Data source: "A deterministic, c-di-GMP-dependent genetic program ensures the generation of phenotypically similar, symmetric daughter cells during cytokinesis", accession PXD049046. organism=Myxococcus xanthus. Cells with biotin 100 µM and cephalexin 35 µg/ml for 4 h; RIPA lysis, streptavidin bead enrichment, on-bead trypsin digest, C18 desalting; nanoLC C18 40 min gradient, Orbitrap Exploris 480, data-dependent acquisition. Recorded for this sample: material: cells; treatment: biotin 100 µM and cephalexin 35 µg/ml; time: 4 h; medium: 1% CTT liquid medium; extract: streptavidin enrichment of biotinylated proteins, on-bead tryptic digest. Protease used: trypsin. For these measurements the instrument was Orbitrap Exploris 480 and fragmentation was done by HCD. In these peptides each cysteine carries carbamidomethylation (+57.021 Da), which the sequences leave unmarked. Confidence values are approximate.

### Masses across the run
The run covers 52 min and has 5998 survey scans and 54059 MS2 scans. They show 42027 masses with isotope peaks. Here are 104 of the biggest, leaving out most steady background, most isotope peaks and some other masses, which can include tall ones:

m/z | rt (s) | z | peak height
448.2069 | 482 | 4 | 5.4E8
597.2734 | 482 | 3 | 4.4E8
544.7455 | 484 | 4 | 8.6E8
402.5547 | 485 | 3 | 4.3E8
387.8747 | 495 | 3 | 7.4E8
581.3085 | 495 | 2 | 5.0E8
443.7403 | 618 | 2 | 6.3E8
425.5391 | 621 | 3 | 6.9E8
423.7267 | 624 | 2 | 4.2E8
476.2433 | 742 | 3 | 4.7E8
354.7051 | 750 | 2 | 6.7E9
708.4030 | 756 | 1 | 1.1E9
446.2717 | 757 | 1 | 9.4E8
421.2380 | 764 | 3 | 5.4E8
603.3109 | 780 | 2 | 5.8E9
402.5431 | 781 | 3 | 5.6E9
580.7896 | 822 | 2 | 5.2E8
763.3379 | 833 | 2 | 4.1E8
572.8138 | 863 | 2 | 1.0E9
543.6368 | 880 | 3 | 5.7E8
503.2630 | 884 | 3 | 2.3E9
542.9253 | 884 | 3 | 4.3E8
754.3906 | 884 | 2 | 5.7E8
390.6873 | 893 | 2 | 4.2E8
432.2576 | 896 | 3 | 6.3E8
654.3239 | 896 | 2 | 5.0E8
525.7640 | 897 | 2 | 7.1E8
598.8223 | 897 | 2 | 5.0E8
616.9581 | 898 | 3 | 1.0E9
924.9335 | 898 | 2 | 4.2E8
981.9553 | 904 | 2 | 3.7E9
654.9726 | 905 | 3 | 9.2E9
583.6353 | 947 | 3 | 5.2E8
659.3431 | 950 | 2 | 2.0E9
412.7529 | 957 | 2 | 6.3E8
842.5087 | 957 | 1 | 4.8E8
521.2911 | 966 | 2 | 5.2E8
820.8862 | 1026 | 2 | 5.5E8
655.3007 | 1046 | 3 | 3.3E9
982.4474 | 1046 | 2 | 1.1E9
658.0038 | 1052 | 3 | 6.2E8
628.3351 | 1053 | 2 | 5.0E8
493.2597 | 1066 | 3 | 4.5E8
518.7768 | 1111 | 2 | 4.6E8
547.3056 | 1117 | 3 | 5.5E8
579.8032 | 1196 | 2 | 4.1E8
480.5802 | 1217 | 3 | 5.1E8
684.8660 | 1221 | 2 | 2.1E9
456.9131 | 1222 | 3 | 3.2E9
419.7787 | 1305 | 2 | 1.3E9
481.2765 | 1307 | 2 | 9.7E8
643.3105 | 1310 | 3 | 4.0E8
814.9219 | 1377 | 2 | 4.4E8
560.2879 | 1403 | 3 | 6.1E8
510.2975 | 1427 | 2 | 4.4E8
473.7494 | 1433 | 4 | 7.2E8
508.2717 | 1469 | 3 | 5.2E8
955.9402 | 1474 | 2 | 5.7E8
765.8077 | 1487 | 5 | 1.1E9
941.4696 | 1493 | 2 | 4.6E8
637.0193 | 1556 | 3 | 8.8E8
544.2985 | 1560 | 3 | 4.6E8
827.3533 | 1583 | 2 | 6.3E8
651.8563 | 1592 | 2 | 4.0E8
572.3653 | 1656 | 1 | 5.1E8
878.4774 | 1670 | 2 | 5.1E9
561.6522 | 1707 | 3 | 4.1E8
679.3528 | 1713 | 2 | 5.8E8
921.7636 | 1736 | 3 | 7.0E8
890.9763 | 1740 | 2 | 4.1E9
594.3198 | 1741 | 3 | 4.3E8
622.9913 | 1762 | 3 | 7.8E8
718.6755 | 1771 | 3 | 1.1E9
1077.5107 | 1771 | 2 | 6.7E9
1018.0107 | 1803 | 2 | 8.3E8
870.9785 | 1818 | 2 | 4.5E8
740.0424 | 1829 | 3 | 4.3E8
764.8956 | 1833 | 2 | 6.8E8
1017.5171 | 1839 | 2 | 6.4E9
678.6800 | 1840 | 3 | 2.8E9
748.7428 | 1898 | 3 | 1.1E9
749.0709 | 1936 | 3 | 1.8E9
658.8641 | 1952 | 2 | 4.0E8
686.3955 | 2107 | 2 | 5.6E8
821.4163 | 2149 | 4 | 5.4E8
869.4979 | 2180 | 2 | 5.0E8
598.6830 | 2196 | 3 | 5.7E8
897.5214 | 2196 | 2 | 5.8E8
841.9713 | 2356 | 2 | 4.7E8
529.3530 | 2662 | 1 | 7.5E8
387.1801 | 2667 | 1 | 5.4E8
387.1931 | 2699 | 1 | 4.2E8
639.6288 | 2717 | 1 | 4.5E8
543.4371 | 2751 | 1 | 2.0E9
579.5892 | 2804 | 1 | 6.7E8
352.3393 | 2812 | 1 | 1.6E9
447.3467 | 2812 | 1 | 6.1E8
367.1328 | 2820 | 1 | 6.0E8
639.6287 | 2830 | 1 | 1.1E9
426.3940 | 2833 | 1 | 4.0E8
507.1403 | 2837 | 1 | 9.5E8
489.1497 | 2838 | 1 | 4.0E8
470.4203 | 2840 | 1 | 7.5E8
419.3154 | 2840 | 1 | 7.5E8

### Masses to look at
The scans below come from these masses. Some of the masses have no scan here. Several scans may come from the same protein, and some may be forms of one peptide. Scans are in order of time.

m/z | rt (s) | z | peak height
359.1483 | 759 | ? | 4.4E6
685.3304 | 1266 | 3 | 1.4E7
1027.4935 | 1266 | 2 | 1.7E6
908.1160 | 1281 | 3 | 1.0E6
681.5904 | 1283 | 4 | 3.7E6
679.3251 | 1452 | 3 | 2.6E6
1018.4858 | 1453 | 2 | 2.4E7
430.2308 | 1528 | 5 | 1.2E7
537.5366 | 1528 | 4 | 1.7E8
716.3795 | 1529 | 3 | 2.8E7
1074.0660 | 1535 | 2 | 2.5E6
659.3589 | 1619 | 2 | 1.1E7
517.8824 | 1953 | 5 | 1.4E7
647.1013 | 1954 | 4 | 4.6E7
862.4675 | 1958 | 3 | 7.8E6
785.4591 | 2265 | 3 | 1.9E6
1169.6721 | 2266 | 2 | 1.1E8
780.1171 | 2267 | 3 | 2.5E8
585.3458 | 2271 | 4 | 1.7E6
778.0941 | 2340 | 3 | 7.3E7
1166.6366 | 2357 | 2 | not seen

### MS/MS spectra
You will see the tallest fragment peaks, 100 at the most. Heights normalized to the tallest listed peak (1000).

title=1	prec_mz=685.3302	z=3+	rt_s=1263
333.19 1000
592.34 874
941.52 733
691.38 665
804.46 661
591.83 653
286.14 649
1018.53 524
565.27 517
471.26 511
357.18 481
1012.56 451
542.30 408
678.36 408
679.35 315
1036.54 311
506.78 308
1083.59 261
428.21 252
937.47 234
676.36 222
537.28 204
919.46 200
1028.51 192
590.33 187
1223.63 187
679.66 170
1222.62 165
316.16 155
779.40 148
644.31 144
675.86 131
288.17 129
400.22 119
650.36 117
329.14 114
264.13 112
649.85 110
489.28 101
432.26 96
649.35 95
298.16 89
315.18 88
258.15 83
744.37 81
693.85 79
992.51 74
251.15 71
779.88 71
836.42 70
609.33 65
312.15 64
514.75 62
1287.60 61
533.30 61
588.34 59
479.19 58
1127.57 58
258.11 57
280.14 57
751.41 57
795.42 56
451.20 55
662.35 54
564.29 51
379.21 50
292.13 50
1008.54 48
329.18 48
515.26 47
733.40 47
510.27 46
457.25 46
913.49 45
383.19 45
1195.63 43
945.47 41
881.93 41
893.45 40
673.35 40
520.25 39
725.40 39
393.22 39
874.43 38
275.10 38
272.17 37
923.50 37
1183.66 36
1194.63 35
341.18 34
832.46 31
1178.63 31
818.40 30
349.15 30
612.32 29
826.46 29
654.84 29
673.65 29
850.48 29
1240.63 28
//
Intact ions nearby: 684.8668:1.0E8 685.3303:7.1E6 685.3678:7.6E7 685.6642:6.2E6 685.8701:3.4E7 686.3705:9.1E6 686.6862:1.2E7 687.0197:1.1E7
What each peak is:
- 489.28: y5
- 588.34: y6
- 725.40: y7
- 826.46: y8
- 913.49: y9
- 457.25: y9++
- 1028.51: y10
- 514.75: y10++
- 1127.57: y11
- 564.29: y11++
- 1287.60: y12
- 644.31: y12++
- 693.85: y13++
- 744.37: y14++
- 779.88: y15++
- 881.93: y17++
- 292.13: b2
- 349.15: b3
- 471.26: y5-H2O
- 275.10: b2-NH3
- 479.19: b4-NH3
- 264.13: a2
- 679.66: precursor-NH3+++
Proposed peptide: QYGFATVCVN[+0.9840]STHVATAAR (confidence 0.90)
Source protein: Deoxyribose-phosphate aldolase (deoC, Q1D0G6)

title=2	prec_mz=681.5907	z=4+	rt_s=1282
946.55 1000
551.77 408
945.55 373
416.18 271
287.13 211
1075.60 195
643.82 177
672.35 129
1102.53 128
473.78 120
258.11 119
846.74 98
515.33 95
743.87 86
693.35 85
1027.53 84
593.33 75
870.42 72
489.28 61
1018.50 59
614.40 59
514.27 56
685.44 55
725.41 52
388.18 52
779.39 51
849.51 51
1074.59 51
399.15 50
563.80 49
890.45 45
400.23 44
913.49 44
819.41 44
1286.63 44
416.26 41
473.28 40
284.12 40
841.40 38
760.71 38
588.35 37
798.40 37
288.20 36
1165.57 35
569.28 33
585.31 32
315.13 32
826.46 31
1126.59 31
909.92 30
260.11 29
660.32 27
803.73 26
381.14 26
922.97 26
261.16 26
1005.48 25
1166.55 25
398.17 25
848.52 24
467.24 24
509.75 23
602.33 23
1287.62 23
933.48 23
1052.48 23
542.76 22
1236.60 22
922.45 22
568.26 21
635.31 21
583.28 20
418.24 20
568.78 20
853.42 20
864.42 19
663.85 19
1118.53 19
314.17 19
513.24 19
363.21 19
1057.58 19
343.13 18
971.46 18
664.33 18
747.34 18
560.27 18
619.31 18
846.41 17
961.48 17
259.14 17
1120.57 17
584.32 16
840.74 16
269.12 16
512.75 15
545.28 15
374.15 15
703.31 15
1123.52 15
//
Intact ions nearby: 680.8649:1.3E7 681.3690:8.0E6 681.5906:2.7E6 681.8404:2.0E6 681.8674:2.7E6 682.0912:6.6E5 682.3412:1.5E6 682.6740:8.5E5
What each peak is:
- 418.24: y4
- 489.28: y5
- 588.35: y6
- 725.41: y7
- 363.21: y7++
- 826.46: y8
- 913.49: y9
- 1027.53: y10
- 514.27: y10++
- 1126.59: y11
- 563.80: y11++
- 1286.63: y12
- 643.82: y12++
- 693.35: y13++
- 743.87: y14++
- 779.39: y15++
- 760.71: y21+++
- 803.73: y22+++
- 846.74: y23+++
- 870.42: y24+++
- 314.17: b3
- 798.40: b7
- 961.48: b8
- 1018.50: b9
- 509.75: b9++
- 1165.57: b10
- 583.28: b10++
- 1236.60: b11
- 400.23: y4-H2O
- 635.31: y12-NH3++
- 660.32: b12-H2O++
- 933.48: a8
- 374.15: int. CVN
Proposed peptide: LAEEARQYGFATVCVNSTHVATAAR isolated at M+1 (confidence 0.99)
Source protein: Deoxyribose-phosphate aldolase (deoC, Q1D0G6)

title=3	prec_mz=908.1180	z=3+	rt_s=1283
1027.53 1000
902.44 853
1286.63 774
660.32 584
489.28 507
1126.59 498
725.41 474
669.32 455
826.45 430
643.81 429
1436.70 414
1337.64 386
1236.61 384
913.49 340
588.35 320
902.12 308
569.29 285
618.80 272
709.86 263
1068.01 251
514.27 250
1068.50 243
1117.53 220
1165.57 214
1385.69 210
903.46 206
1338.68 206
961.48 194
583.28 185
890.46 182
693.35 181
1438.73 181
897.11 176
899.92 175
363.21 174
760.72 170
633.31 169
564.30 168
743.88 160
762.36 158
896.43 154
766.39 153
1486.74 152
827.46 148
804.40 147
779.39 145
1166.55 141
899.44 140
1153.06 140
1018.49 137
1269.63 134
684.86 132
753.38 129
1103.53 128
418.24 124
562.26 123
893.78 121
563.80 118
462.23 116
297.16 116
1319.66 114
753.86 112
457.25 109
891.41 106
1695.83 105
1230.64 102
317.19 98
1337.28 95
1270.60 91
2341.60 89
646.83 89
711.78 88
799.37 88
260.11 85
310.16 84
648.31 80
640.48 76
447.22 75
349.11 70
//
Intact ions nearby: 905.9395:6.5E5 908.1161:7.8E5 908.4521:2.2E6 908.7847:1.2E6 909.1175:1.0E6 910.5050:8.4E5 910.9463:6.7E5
Against scan 1, this peptide measures about 668.36 Da heavier. The peaks in common include scan 1's y5, y6, y7, y8, y9 and y9++.
What each peak is:
- 317.19: y3
- 418.24: y4
- 489.28: y5
- 588.35: y6
- 725.41: y7
- 363.21: y7++
- 826.45: y8
- 913.49: y9
- 457.25: y9++
- 1027.53: y10
- 514.27: y10++
- 1126.59: y11
- 563.80: y11++
- 1286.63: y12
- 643.81: y12++
- 1385.69: y13
- 693.35: y13++
- 1486.74: y14
- 743.88: y14++
- 779.39: y15++
- 1269.63: y23++
- 961.48: b8
- 1018.49: b9
- 1165.57: b10
- 583.28: b10++
- 1236.61: b11
- 618.80: b11++
- 1337.64: b12
- 669.32: b12++
- 1436.70: b13
- 1695.83: b15
- 1068.01: b19++
- 1117.53: b20++
- 1153.06: b21++
- 1319.66: b12-H2O
- 660.32: b12-H2O++
- 709.86: b13-H2O++
- 896.43: b16-H2O++
- 902.12: precursor-H2O+++
- 902.44: precursor-NH3+++
- 260.11: int. VC
Proposed peptide: LAEEARQYGFATVCVNSTHVATAAR (confidence 0.99)
Source protein: Deoxyribose-phosphate aldolase (deoC, Q1D0G6)

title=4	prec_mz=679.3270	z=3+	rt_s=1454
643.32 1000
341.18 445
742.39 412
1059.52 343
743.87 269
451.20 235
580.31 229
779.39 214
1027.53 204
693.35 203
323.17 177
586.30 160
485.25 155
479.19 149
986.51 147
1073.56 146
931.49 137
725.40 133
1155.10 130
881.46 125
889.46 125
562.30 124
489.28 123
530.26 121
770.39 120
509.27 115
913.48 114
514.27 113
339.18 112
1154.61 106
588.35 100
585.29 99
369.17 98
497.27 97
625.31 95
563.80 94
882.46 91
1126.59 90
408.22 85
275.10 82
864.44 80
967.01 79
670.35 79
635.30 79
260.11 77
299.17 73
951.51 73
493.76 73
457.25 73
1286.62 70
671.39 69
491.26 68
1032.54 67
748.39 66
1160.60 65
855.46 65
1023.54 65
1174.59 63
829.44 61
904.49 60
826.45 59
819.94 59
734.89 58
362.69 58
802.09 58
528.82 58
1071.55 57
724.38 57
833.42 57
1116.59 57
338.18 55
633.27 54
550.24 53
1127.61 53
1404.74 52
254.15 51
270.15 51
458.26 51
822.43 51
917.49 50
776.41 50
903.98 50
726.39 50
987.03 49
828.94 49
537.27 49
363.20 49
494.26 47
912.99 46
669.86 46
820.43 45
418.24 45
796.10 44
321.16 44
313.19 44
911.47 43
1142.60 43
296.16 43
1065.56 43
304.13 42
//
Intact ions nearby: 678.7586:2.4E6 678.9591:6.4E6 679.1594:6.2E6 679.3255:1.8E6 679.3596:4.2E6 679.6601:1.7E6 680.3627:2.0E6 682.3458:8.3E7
Compared with scan 1, the neutral mass is about 18.01 Da lighter. Shared peaks include that scan's y5, y6, y7, y8, y9 and y9++.
What each peak is:
- 418.24: y4
- 489.28: y5
- 588.35: y6
- 725.40: y7
- 826.45: y8
- 913.48: y9
- 457.25: y9++
- 1027.53: y10
- 514.27: y10++
- 1126.59: y11
- 563.80: y11++
- 1286.62: y12
- 693.35: y13++
- 743.87: y14++
- 779.39: y15++
- 275.10: b2
- 479.19: b4
- 635.30: y12-NH3++
- 770.39: y15-H2O++
- 633.27: b6-H2O
- 304.13: a3
- 451.20: a4
- 338.18: int. THV
Proposed peptide: [-17.0265]-QYGFATVCVNSTHVATAAR (confidence 0.99)
Source protein: Deoxyribose-phosphate aldolase (deoC, Q1D0G6)

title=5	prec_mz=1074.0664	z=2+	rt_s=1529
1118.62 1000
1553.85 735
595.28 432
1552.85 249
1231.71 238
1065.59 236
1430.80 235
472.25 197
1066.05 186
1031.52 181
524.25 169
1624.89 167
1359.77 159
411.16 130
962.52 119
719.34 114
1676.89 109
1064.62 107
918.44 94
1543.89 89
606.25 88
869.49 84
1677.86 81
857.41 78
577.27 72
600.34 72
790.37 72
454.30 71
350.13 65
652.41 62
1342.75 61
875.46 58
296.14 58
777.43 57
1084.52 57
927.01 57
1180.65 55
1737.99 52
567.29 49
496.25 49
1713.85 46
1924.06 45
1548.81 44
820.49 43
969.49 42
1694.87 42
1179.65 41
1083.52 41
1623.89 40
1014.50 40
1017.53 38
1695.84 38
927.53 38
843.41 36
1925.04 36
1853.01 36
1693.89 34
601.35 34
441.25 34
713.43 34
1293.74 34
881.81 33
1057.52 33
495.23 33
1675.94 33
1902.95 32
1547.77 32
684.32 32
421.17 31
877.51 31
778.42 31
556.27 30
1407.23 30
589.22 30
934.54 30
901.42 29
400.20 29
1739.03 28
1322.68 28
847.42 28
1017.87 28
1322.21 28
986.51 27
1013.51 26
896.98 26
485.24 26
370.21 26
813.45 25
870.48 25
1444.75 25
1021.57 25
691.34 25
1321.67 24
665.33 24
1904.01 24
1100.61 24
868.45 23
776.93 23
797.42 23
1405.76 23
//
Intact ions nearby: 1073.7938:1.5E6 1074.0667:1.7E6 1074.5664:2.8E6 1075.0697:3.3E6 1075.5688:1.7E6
What each peak is:
- 472.25: y4
- 600.34: y5
- 713.43: y6
- 1064.62: y9
- 1179.65: y10
- 1552.85: y13
- 776.93: y13++
- 1623.89: y14
- 296.14: b3
- 411.16: b4
- 524.25: b5
- 595.28: b6
- 1083.52: b10
- 1547.77: b14
- 577.27: b6-H2O
- 496.25: a5
- 567.29: a6
- 1180.65: y10 isotope
Proposed peptide: SHADLAPYIDHTLLKPEAR (confidence 0.99)
Source protein: Deoxyribose-phosphate aldolase (deoC, Q1D0G6)

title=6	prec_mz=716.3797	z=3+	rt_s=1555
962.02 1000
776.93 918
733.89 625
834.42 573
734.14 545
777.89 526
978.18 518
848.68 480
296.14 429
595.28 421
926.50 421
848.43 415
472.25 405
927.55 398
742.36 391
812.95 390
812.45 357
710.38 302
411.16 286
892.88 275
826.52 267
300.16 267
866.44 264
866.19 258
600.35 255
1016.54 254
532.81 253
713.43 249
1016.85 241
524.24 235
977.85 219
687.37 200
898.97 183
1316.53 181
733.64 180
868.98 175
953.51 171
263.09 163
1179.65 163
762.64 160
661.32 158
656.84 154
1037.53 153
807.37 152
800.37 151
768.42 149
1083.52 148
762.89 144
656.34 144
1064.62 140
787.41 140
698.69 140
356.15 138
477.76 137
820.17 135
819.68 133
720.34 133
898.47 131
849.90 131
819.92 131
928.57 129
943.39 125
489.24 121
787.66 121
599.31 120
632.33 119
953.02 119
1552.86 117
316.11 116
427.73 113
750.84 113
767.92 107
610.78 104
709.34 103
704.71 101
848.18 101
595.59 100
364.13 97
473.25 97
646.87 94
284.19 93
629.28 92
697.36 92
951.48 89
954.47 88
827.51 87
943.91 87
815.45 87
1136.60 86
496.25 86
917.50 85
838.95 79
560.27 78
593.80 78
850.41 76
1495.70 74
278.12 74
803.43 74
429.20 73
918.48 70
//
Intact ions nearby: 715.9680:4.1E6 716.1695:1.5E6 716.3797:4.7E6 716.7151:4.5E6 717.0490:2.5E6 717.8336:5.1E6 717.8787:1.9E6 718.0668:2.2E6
The same neutral mass as scan 5, in a different charge state and at about the same time. Recurring here: scan 5's b10, y4, y5, y6, y9, y10, y13 and y13++.
What each peak is:
- 472.25: y4
- 600.35: y5
- 713.43: y6
- 826.52: y7
- 927.55: y8
- 1064.62: y9
- 532.81: y9++
- 1179.65: y10
- 646.87: y11++
- 1552.86: y13
- 776.93: y13++
- 812.45: y14++
- 868.98: y15++
- 926.50: y16++
- 962.02: y17++
- 687.37: y18+++
- 296.14: b3
- 411.16: b4
- 524.24: b5
- 595.28: b6
- 1083.52: b10
- 610.78: b11++
- 661.32: b12++
- 767.92: y13-H2O++
- 768.42: y13-NH3++
- 803.43: y14-H2O++
- 917.50: y16-H2O++
- 953.02: y17-H2O++
- 953.51: y17-NH3++
- 278.12: b3-H2O
- 496.25: a5
- 710.38: precursor-H2O+++
- 300.16: int. ADL
- 489.24: int. PYID
- 812.95: y14++ isotope
Proposed peptide: SHADLAPYIDHTLLKPEAR (confidence 0.99)
Source protein: Deoxyribose-phosphate aldolase (deoC, Q1D0G6)

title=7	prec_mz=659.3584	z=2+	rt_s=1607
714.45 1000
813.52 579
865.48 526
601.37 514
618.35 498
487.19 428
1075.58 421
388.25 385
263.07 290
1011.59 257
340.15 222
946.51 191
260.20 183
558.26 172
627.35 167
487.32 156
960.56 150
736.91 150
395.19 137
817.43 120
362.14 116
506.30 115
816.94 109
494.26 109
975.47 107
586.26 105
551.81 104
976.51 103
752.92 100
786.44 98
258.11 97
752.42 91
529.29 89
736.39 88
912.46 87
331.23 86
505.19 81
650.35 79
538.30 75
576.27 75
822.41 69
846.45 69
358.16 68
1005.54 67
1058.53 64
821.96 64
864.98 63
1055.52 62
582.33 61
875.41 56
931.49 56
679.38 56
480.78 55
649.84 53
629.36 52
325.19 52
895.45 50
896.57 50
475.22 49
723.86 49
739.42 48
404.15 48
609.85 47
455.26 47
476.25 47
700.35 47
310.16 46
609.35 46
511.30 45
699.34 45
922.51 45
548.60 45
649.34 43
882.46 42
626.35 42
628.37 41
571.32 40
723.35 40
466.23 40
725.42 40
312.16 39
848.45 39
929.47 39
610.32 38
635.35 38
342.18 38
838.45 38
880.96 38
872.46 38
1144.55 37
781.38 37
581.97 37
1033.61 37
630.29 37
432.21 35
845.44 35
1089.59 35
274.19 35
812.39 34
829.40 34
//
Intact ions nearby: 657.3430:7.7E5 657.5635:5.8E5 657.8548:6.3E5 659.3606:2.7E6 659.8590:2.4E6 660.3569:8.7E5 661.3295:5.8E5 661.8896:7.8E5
What each peak is:
- 260.20: y2
- 331.23: y3
- 388.25: y4
- 487.32: y5
- 601.37: y6
- 714.45: y7
- 813.52: y8
- 960.56: y9
- 480.78: y9++
- 1075.58: y10
- 538.30: y10++
- 358.16: b3
- 505.19: b4
- 1058.53: b10
- 1011.59: y10-CH4SO
- 506.30: y10-CH4SO++
- 529.29: y10-H2O++
- 340.15: b3-H2O
- 487.19: b4-H2O
- 586.26: b5-H2O
- 699.34: b6-H2O
- 912.46: b8-H2O
- 627.35: precursor-CH4SO++
- 650.35: precursor-H2O++
- 263.07: int. DM[+15.9949]
- 342.18: int. NVGA
- 362.14: int. DM[+15.9949]V
- 475.22: int. IDM[+15.9949]V
Proposed peptide: EIDM[+15.9949]VLNVGALK (confidence 0.99)
Source protein: Deoxyribose-phosphate aldolase (deoC, Q1D0G6)

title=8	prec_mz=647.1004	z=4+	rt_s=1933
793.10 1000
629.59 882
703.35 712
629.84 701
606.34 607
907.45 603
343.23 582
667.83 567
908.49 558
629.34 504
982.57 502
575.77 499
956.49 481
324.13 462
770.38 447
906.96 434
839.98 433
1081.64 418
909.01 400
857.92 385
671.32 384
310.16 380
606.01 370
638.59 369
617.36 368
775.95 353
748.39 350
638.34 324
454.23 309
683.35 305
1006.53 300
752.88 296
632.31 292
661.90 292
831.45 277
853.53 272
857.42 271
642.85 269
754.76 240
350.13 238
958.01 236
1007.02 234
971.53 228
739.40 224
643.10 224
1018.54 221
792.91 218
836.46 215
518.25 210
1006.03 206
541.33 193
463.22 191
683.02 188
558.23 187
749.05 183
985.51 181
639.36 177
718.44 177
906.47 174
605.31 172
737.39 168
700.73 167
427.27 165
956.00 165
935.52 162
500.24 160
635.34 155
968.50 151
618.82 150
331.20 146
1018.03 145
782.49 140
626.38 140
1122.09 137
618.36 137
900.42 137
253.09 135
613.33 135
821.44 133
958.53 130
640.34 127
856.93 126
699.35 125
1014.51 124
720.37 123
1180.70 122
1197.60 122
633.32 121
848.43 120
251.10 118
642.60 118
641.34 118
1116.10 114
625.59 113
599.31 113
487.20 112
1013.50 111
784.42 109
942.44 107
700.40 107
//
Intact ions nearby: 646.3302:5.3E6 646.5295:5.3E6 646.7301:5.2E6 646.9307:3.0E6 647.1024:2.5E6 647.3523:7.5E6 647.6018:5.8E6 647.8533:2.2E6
What each peak is:
- 343.23: y3
- 782.49: y7
- 853.53: y8
- 427.27: y8++
- 982.57: y9
- 1081.64: y10
- 541.33: y10++
- 1180.70: y11
- 626.38: y12++
- 661.90: y13++
- 718.44: y14++
- 775.95: y15++
- 839.98: y16++
- 606.01: y17+++
- 700.40: y20+++
- 754.76: y21+++
- 793.10: y22+++
- 629.34: y23++++
- 324.13: b3
- 487.20: b4
- 558.23: b5
- 671.32: b6
- 770.38: b7
- 907.45: b8
- 454.23: b8++
- 518.25: b9++
- 575.77: b10++
- 632.31: b11++
- 667.83: b12++
- 703.35: b13++
- 752.88: b14++
- 683.02: b19+++
- 1122.09: b21++
- 748.39: b21+++
- 617.36: y12-H2O++
- 831.45: y16-NH3++
- 857.92: b16-H2O++
- 642.60: precursor-H2O++++
- 642.85: precursor-NH3++++
- 253.09: int. HD
- 350.13: int. DYA
- 463.22: int. DYAL
- 606.34: y17+++ isotope
- 629.59: y23++++ isotope
- 629.84: y23++++ 2nd isotope
- 643.10: precursor-NH3++++ isotope
- 683.35: b19+++ isotope
- 700.73: y20+++ isotope
Proposed peptide: AHDYALVHQDIAAVVEASRPVPVK (confidence 0.99)
Source protein: Deoxyribose-phosphate aldolase (deoC, Q1D0G6)

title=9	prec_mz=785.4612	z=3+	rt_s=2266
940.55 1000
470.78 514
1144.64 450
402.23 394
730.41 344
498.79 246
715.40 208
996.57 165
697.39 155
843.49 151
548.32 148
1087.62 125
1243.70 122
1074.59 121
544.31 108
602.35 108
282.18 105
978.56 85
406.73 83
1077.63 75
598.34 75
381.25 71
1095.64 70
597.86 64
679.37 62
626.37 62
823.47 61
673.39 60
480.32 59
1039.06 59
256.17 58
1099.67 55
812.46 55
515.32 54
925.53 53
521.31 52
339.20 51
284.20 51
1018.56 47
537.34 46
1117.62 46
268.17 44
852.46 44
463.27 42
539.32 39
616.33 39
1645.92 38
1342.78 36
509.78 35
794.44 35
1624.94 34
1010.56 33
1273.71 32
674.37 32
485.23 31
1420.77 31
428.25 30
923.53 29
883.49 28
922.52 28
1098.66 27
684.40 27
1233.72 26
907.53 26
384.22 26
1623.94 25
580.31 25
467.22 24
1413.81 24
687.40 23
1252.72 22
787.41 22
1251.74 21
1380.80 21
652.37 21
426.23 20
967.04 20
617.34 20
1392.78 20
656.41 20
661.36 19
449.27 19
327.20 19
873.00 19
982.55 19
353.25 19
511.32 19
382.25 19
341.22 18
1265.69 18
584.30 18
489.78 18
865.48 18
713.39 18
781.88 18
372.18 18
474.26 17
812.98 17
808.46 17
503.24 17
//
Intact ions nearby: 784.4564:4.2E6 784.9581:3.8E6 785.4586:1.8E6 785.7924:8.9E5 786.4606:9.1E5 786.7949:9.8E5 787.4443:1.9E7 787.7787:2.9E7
What each peak is:
- 402.23: y4
- 515.32: y5
- 602.35: y6
- 673.39: y7
- 730.41: y8
- 843.49: y9
- 940.55: y10
- 470.78: y10++
- 1087.62: y11
- 544.31: y11++
- 1144.64: y12
- 1243.70: y13
- 1342.78: y14
- 1413.81: y15
- 1623.94: y17
- 284.20: b3
- 341.22: b4
- 384.22: y4-H2O
- 713.39: y8-NH3
- 922.52: y10-H2O
- 923.53: y10-NH3
- 808.46: b9-H2O
- 256.17: int. VVG
- 268.17: int. PLG
- 282.18: int. PIA
- 327.20: int. AVVG
- 339.20: int. PLGA
- 381.25: int. VPIA
- 426.23: int. PLGAS
- 480.32: int. PIAVV
- 537.34: int. PIAVVG
- 539.32: int. PLGASL
- 1624.94: y17 isotope
Proposed peptide: VLAGTSTVPIAVVGFPLGASLPSAK isolated at M+2 (confidence 0.99)
Source protein: a variant or close relative of Deoxyribose-phosphate aldolase (deoC, Q1D0G6)

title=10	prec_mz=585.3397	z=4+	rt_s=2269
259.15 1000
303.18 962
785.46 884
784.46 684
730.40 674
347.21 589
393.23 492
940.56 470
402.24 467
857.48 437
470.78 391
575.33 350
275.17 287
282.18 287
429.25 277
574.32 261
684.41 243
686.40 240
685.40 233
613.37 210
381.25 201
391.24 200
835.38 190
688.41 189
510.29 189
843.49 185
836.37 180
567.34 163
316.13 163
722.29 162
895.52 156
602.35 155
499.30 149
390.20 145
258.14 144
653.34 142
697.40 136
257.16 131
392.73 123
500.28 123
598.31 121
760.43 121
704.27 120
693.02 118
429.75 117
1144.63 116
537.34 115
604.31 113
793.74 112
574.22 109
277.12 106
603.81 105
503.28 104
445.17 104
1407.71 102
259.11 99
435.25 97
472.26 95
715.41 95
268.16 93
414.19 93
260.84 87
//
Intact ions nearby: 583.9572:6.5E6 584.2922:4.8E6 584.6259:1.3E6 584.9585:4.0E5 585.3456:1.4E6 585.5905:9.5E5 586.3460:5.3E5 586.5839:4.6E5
What each peak is:
- 402.24: y4
- 602.35: y6
- 730.40: y8
- 843.49: y9
- 940.56: y10
- 470.78: y10++
- 1144.63: y12
- 715.41: b8
- 598.31: b7-H2O
- 697.40: b8-H2O
Proposed peptide: VLAGSSTVPIAVVGFPLGASLPSAK (confidence 0.90)
Source protein: Deoxyribose-phosphate aldolase (deoC, Q1D0G6)
Looks chimeric with: GKDAISIPIPFIDIPR/3 at m/z 584.67, with y5 613.37, y6 760.43, y7 857.48, b9 895.52

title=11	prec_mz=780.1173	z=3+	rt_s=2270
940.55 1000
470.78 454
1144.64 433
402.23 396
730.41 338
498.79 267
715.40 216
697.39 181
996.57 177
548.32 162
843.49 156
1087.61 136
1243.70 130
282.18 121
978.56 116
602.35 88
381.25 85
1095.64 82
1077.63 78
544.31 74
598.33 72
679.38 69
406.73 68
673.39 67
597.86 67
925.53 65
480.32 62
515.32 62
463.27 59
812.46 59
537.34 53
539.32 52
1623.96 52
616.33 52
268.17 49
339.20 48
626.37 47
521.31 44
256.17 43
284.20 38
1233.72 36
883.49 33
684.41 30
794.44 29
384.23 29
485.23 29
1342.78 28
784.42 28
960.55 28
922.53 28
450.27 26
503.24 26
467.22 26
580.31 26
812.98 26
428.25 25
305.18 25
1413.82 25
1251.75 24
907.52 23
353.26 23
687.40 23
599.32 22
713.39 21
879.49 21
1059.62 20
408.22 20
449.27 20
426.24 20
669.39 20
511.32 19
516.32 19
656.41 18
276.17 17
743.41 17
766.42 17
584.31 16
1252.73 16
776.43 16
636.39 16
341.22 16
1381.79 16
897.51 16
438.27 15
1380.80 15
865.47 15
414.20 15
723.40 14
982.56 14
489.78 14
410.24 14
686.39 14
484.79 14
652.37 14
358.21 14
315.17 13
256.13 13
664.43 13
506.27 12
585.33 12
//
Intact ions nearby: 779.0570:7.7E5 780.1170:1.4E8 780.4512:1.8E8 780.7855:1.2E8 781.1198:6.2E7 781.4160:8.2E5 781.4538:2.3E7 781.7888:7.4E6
Same neutral mass as scan 10, at another charge and at about the same time. Shared peaks include scan 10's b8, y4, y6, y8, y9, y10, y10++ and y12.
What each peak is:
- 305.18: y3
- 402.23: y4
- 515.32: y5
- 602.35: y6
- 673.39: y7
- 730.41: y8
- 843.49: y9
- 940.55: y10
- 470.78: y10++
- 1087.61: y11
- 544.31: y11++
- 1144.64: y12
- 1243.70: y13
- 1342.78: y14
- 1413.82: y15
- 1623.96: y17
- 284.20: b3
- 341.22: b4
- 428.25: b5
- 616.33: b7
- 715.40: b8
- 925.53: b10
- 996.57: b11
- 1095.64: b12
- 384.23: y4-H2O
- 585.33: y6-NH3
- 713.39: y8-NH3
- 922.53: y10-H2O
- 410.24: b5-H2O
- 697.39: b8-H2O
- 794.44: b9-H2O
- 907.52: b10-H2O
- 978.56: b11-H2O
- 1077.63: b12-H2O
- 1233.72: b14-H2O
- 687.40: a8
- 256.13: int. PSA
- 256.17: int. VVG
- 268.17: int. PLG
- 282.18: int. PIA
- 339.20: int. PLGA
- 381.25: int. VPIA
- 426.24: int. PLGAS
- 480.32: int. PIAVV
- 537.34: int. PIAVVG
- 539.32: int. PLGASL
Proposed peptide: VLAGSSTVPIAVVGFPLGASLPSAK (confidence 0.99)
Source protein: Deoxyribose-phosphate aldolase (deoC, Q1D0G6)

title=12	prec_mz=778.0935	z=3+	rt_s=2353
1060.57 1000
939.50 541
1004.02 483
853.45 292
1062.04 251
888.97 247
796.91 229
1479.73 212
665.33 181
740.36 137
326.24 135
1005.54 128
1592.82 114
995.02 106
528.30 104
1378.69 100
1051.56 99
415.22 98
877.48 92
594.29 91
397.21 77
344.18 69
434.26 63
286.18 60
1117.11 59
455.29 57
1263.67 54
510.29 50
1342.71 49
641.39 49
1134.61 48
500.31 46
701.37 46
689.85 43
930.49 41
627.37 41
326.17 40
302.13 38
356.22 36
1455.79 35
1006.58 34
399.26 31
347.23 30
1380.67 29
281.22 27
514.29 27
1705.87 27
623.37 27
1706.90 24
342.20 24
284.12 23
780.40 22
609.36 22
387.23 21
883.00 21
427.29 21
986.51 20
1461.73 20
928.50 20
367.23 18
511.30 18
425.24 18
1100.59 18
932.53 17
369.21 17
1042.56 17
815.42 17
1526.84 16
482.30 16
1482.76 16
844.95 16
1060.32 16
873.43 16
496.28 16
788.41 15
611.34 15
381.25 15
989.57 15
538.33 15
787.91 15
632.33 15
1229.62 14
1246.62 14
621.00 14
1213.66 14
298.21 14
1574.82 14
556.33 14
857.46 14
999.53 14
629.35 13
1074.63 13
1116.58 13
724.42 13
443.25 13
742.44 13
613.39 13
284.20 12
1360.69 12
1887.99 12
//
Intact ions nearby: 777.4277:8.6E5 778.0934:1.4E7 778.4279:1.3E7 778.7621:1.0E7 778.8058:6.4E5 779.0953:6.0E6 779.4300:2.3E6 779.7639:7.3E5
What each peak is:
- 347.23: y3
- 434.26: y4
- 594.29: y5
- 665.33: y6
- 877.48: y8
- 1134.61: y10
- 1263.67: y11
- 632.33: y11++
- 1378.69: y12
- 689.85: y12++
- 1479.73: y13
- 740.36: y13++
- 1592.82: y14
- 796.91: y14++
- 853.45: y15++
- 888.97: y16++
- 939.50: y17++
- 1004.02: y18++
- 1060.57: y19++
- 1117.11: y20++
- 326.24: b3
- 455.29: b4
- 556.33: b5
- 627.37: b6
- 1455.79: b13
- 1246.62: y11-NH3
- 1360.69: y12-H2O
- 1461.73: y13-H2O
- 1574.82: y14-H2O
- 787.91: y14-H2O++
- 844.95: y15-NH3++
- 930.49: y17-H2O++
- 995.02: y18-H2O++
- 1051.56: y19-H2O++
- 538.33: b5-H2O
- 609.36: b6-H2O
- 427.29: a4
- 284.12: int. ETA-H2O
- 284.20: int. VIA
- 286.18: int. TAL
- 298.21: int. ALL
- 302.13: int. ETA
- 326.17: int. LET-H2O
- 344.18: int. LET
- 356.22: int. ILE
- 399.26: int. TALL
- 415.22: int. LETA
- 443.25: int. LLTD
- 788.41: y14-H2O++ isotope
Proposed peptide: VILETALLTDEEKVIACSLSK (confidence 0.99)
Source protein: Deoxyribose-phosphate aldolase (deoC, Q1D0G6)

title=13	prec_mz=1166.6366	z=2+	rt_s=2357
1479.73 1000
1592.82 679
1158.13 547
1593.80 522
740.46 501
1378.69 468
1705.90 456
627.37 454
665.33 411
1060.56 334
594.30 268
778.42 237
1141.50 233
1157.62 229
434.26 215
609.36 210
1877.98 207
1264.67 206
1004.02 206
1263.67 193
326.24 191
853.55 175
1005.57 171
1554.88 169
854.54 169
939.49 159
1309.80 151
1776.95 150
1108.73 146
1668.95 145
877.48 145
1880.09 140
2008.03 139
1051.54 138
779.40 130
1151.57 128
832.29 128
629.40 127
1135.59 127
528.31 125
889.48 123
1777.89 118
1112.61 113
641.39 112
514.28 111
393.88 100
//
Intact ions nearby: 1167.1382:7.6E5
The same neutral mass as scan 12, at another charge and at about the same time. Shared peaks include that scan's y8, y11, y12, y13, y14, y17++, y18++ and y19++.
What each peak is:
- 434.26: y4
- 594.30: y5
- 665.33: y6
- 778.42: y7
- 877.48: y8
- 1005.57: y9
- 1263.67: y11
- 1378.69: y12
- 1479.73: y13
- 1592.82: y14
- 1705.90: y15
- 1776.95: y16
- 1877.98: y17
- 939.49: y17++
- 1004.02: y18++
- 1060.56: y19++
- 326.24: b3
- 627.37: b6
- 740.46: b7
- 853.55: b8
- 1554.88: b14
- 1051.54: y19-H2O++
- 609.36: b6-H2O
- 1157.62: precursor-H2O++
- 1158.13: precursor-NH3++
- 1264.67: y11 isotope
Proposed peptide: VILETALLTDEEKVIACSLSK (confidence 0.99)
Source protein: Deoxyribose-phosphate aldolase (deoC, Q1D0G6)

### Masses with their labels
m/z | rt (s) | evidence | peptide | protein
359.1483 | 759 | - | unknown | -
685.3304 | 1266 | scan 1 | QYGFATVCVN[+0.9840]STHVATAAR | deoC
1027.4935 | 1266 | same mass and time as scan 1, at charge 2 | QYGFATVCVN[+0.9840]STHVATAAR | deoC
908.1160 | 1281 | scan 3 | LAEEARQYGFATVCVNSTHVATAAR | deoC
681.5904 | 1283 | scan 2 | LAEEARQYGFATVCVNSTHVATAAR isolated at M+1 | deoC
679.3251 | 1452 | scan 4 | [-17.0265]-QYGFATVCVNSTHVATAAR | deoC
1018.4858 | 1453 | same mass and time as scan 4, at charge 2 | [-17.0265]-QYGFATVCVNSTHVATAAR | deoC
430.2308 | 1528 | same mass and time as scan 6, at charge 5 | SHADLAPYIDHTLLKPEAR | deoC
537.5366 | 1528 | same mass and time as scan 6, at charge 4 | SHADLAPYIDHTLLKPEAR | deoC
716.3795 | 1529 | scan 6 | SHADLAPYIDHTLLKPEAR | deoC
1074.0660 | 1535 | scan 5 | SHADLAPYIDHTLLKPEAR | deoC
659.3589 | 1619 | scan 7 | EIDM[+15.9949]VLNVGALK | deoC
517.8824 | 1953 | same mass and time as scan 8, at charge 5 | AHDYALVHQDIAAVVEASRPVPVK | deoC
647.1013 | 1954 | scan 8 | AHDYALVHQDIAAVVEASRPVPVK | deoC
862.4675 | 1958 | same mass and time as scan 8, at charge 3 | AHDYALVHQDIAAVVEASRPVPVK | deoC
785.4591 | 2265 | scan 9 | VLAGTSTVPIAVVGFPLGASLPSAK isolated at M+2 | a variant or close relative of deoC
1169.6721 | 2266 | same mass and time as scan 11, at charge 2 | VLAGSSTVPIAVVGFPLGASLPSAK | deoC
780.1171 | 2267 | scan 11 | VLAGSSTVPIAVVGFPLGASLPSAK | deoC
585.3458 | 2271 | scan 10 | VLAGSSTVPIAVVGFPLGASLPSAK | deoC
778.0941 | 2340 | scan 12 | VILETALLTDEEKVIACSLSK | deoC
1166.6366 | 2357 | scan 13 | VILETALLTDEEKVIACSLSK | deoC

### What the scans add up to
- Scans 1, 2, 3, 4, 5, 6, 7, 8, 9, 10, 11, 12 and 13: 8 peptides of Deoxyribose-phosphate aldolase (deoC, Q1D0G6) or of its close relatives.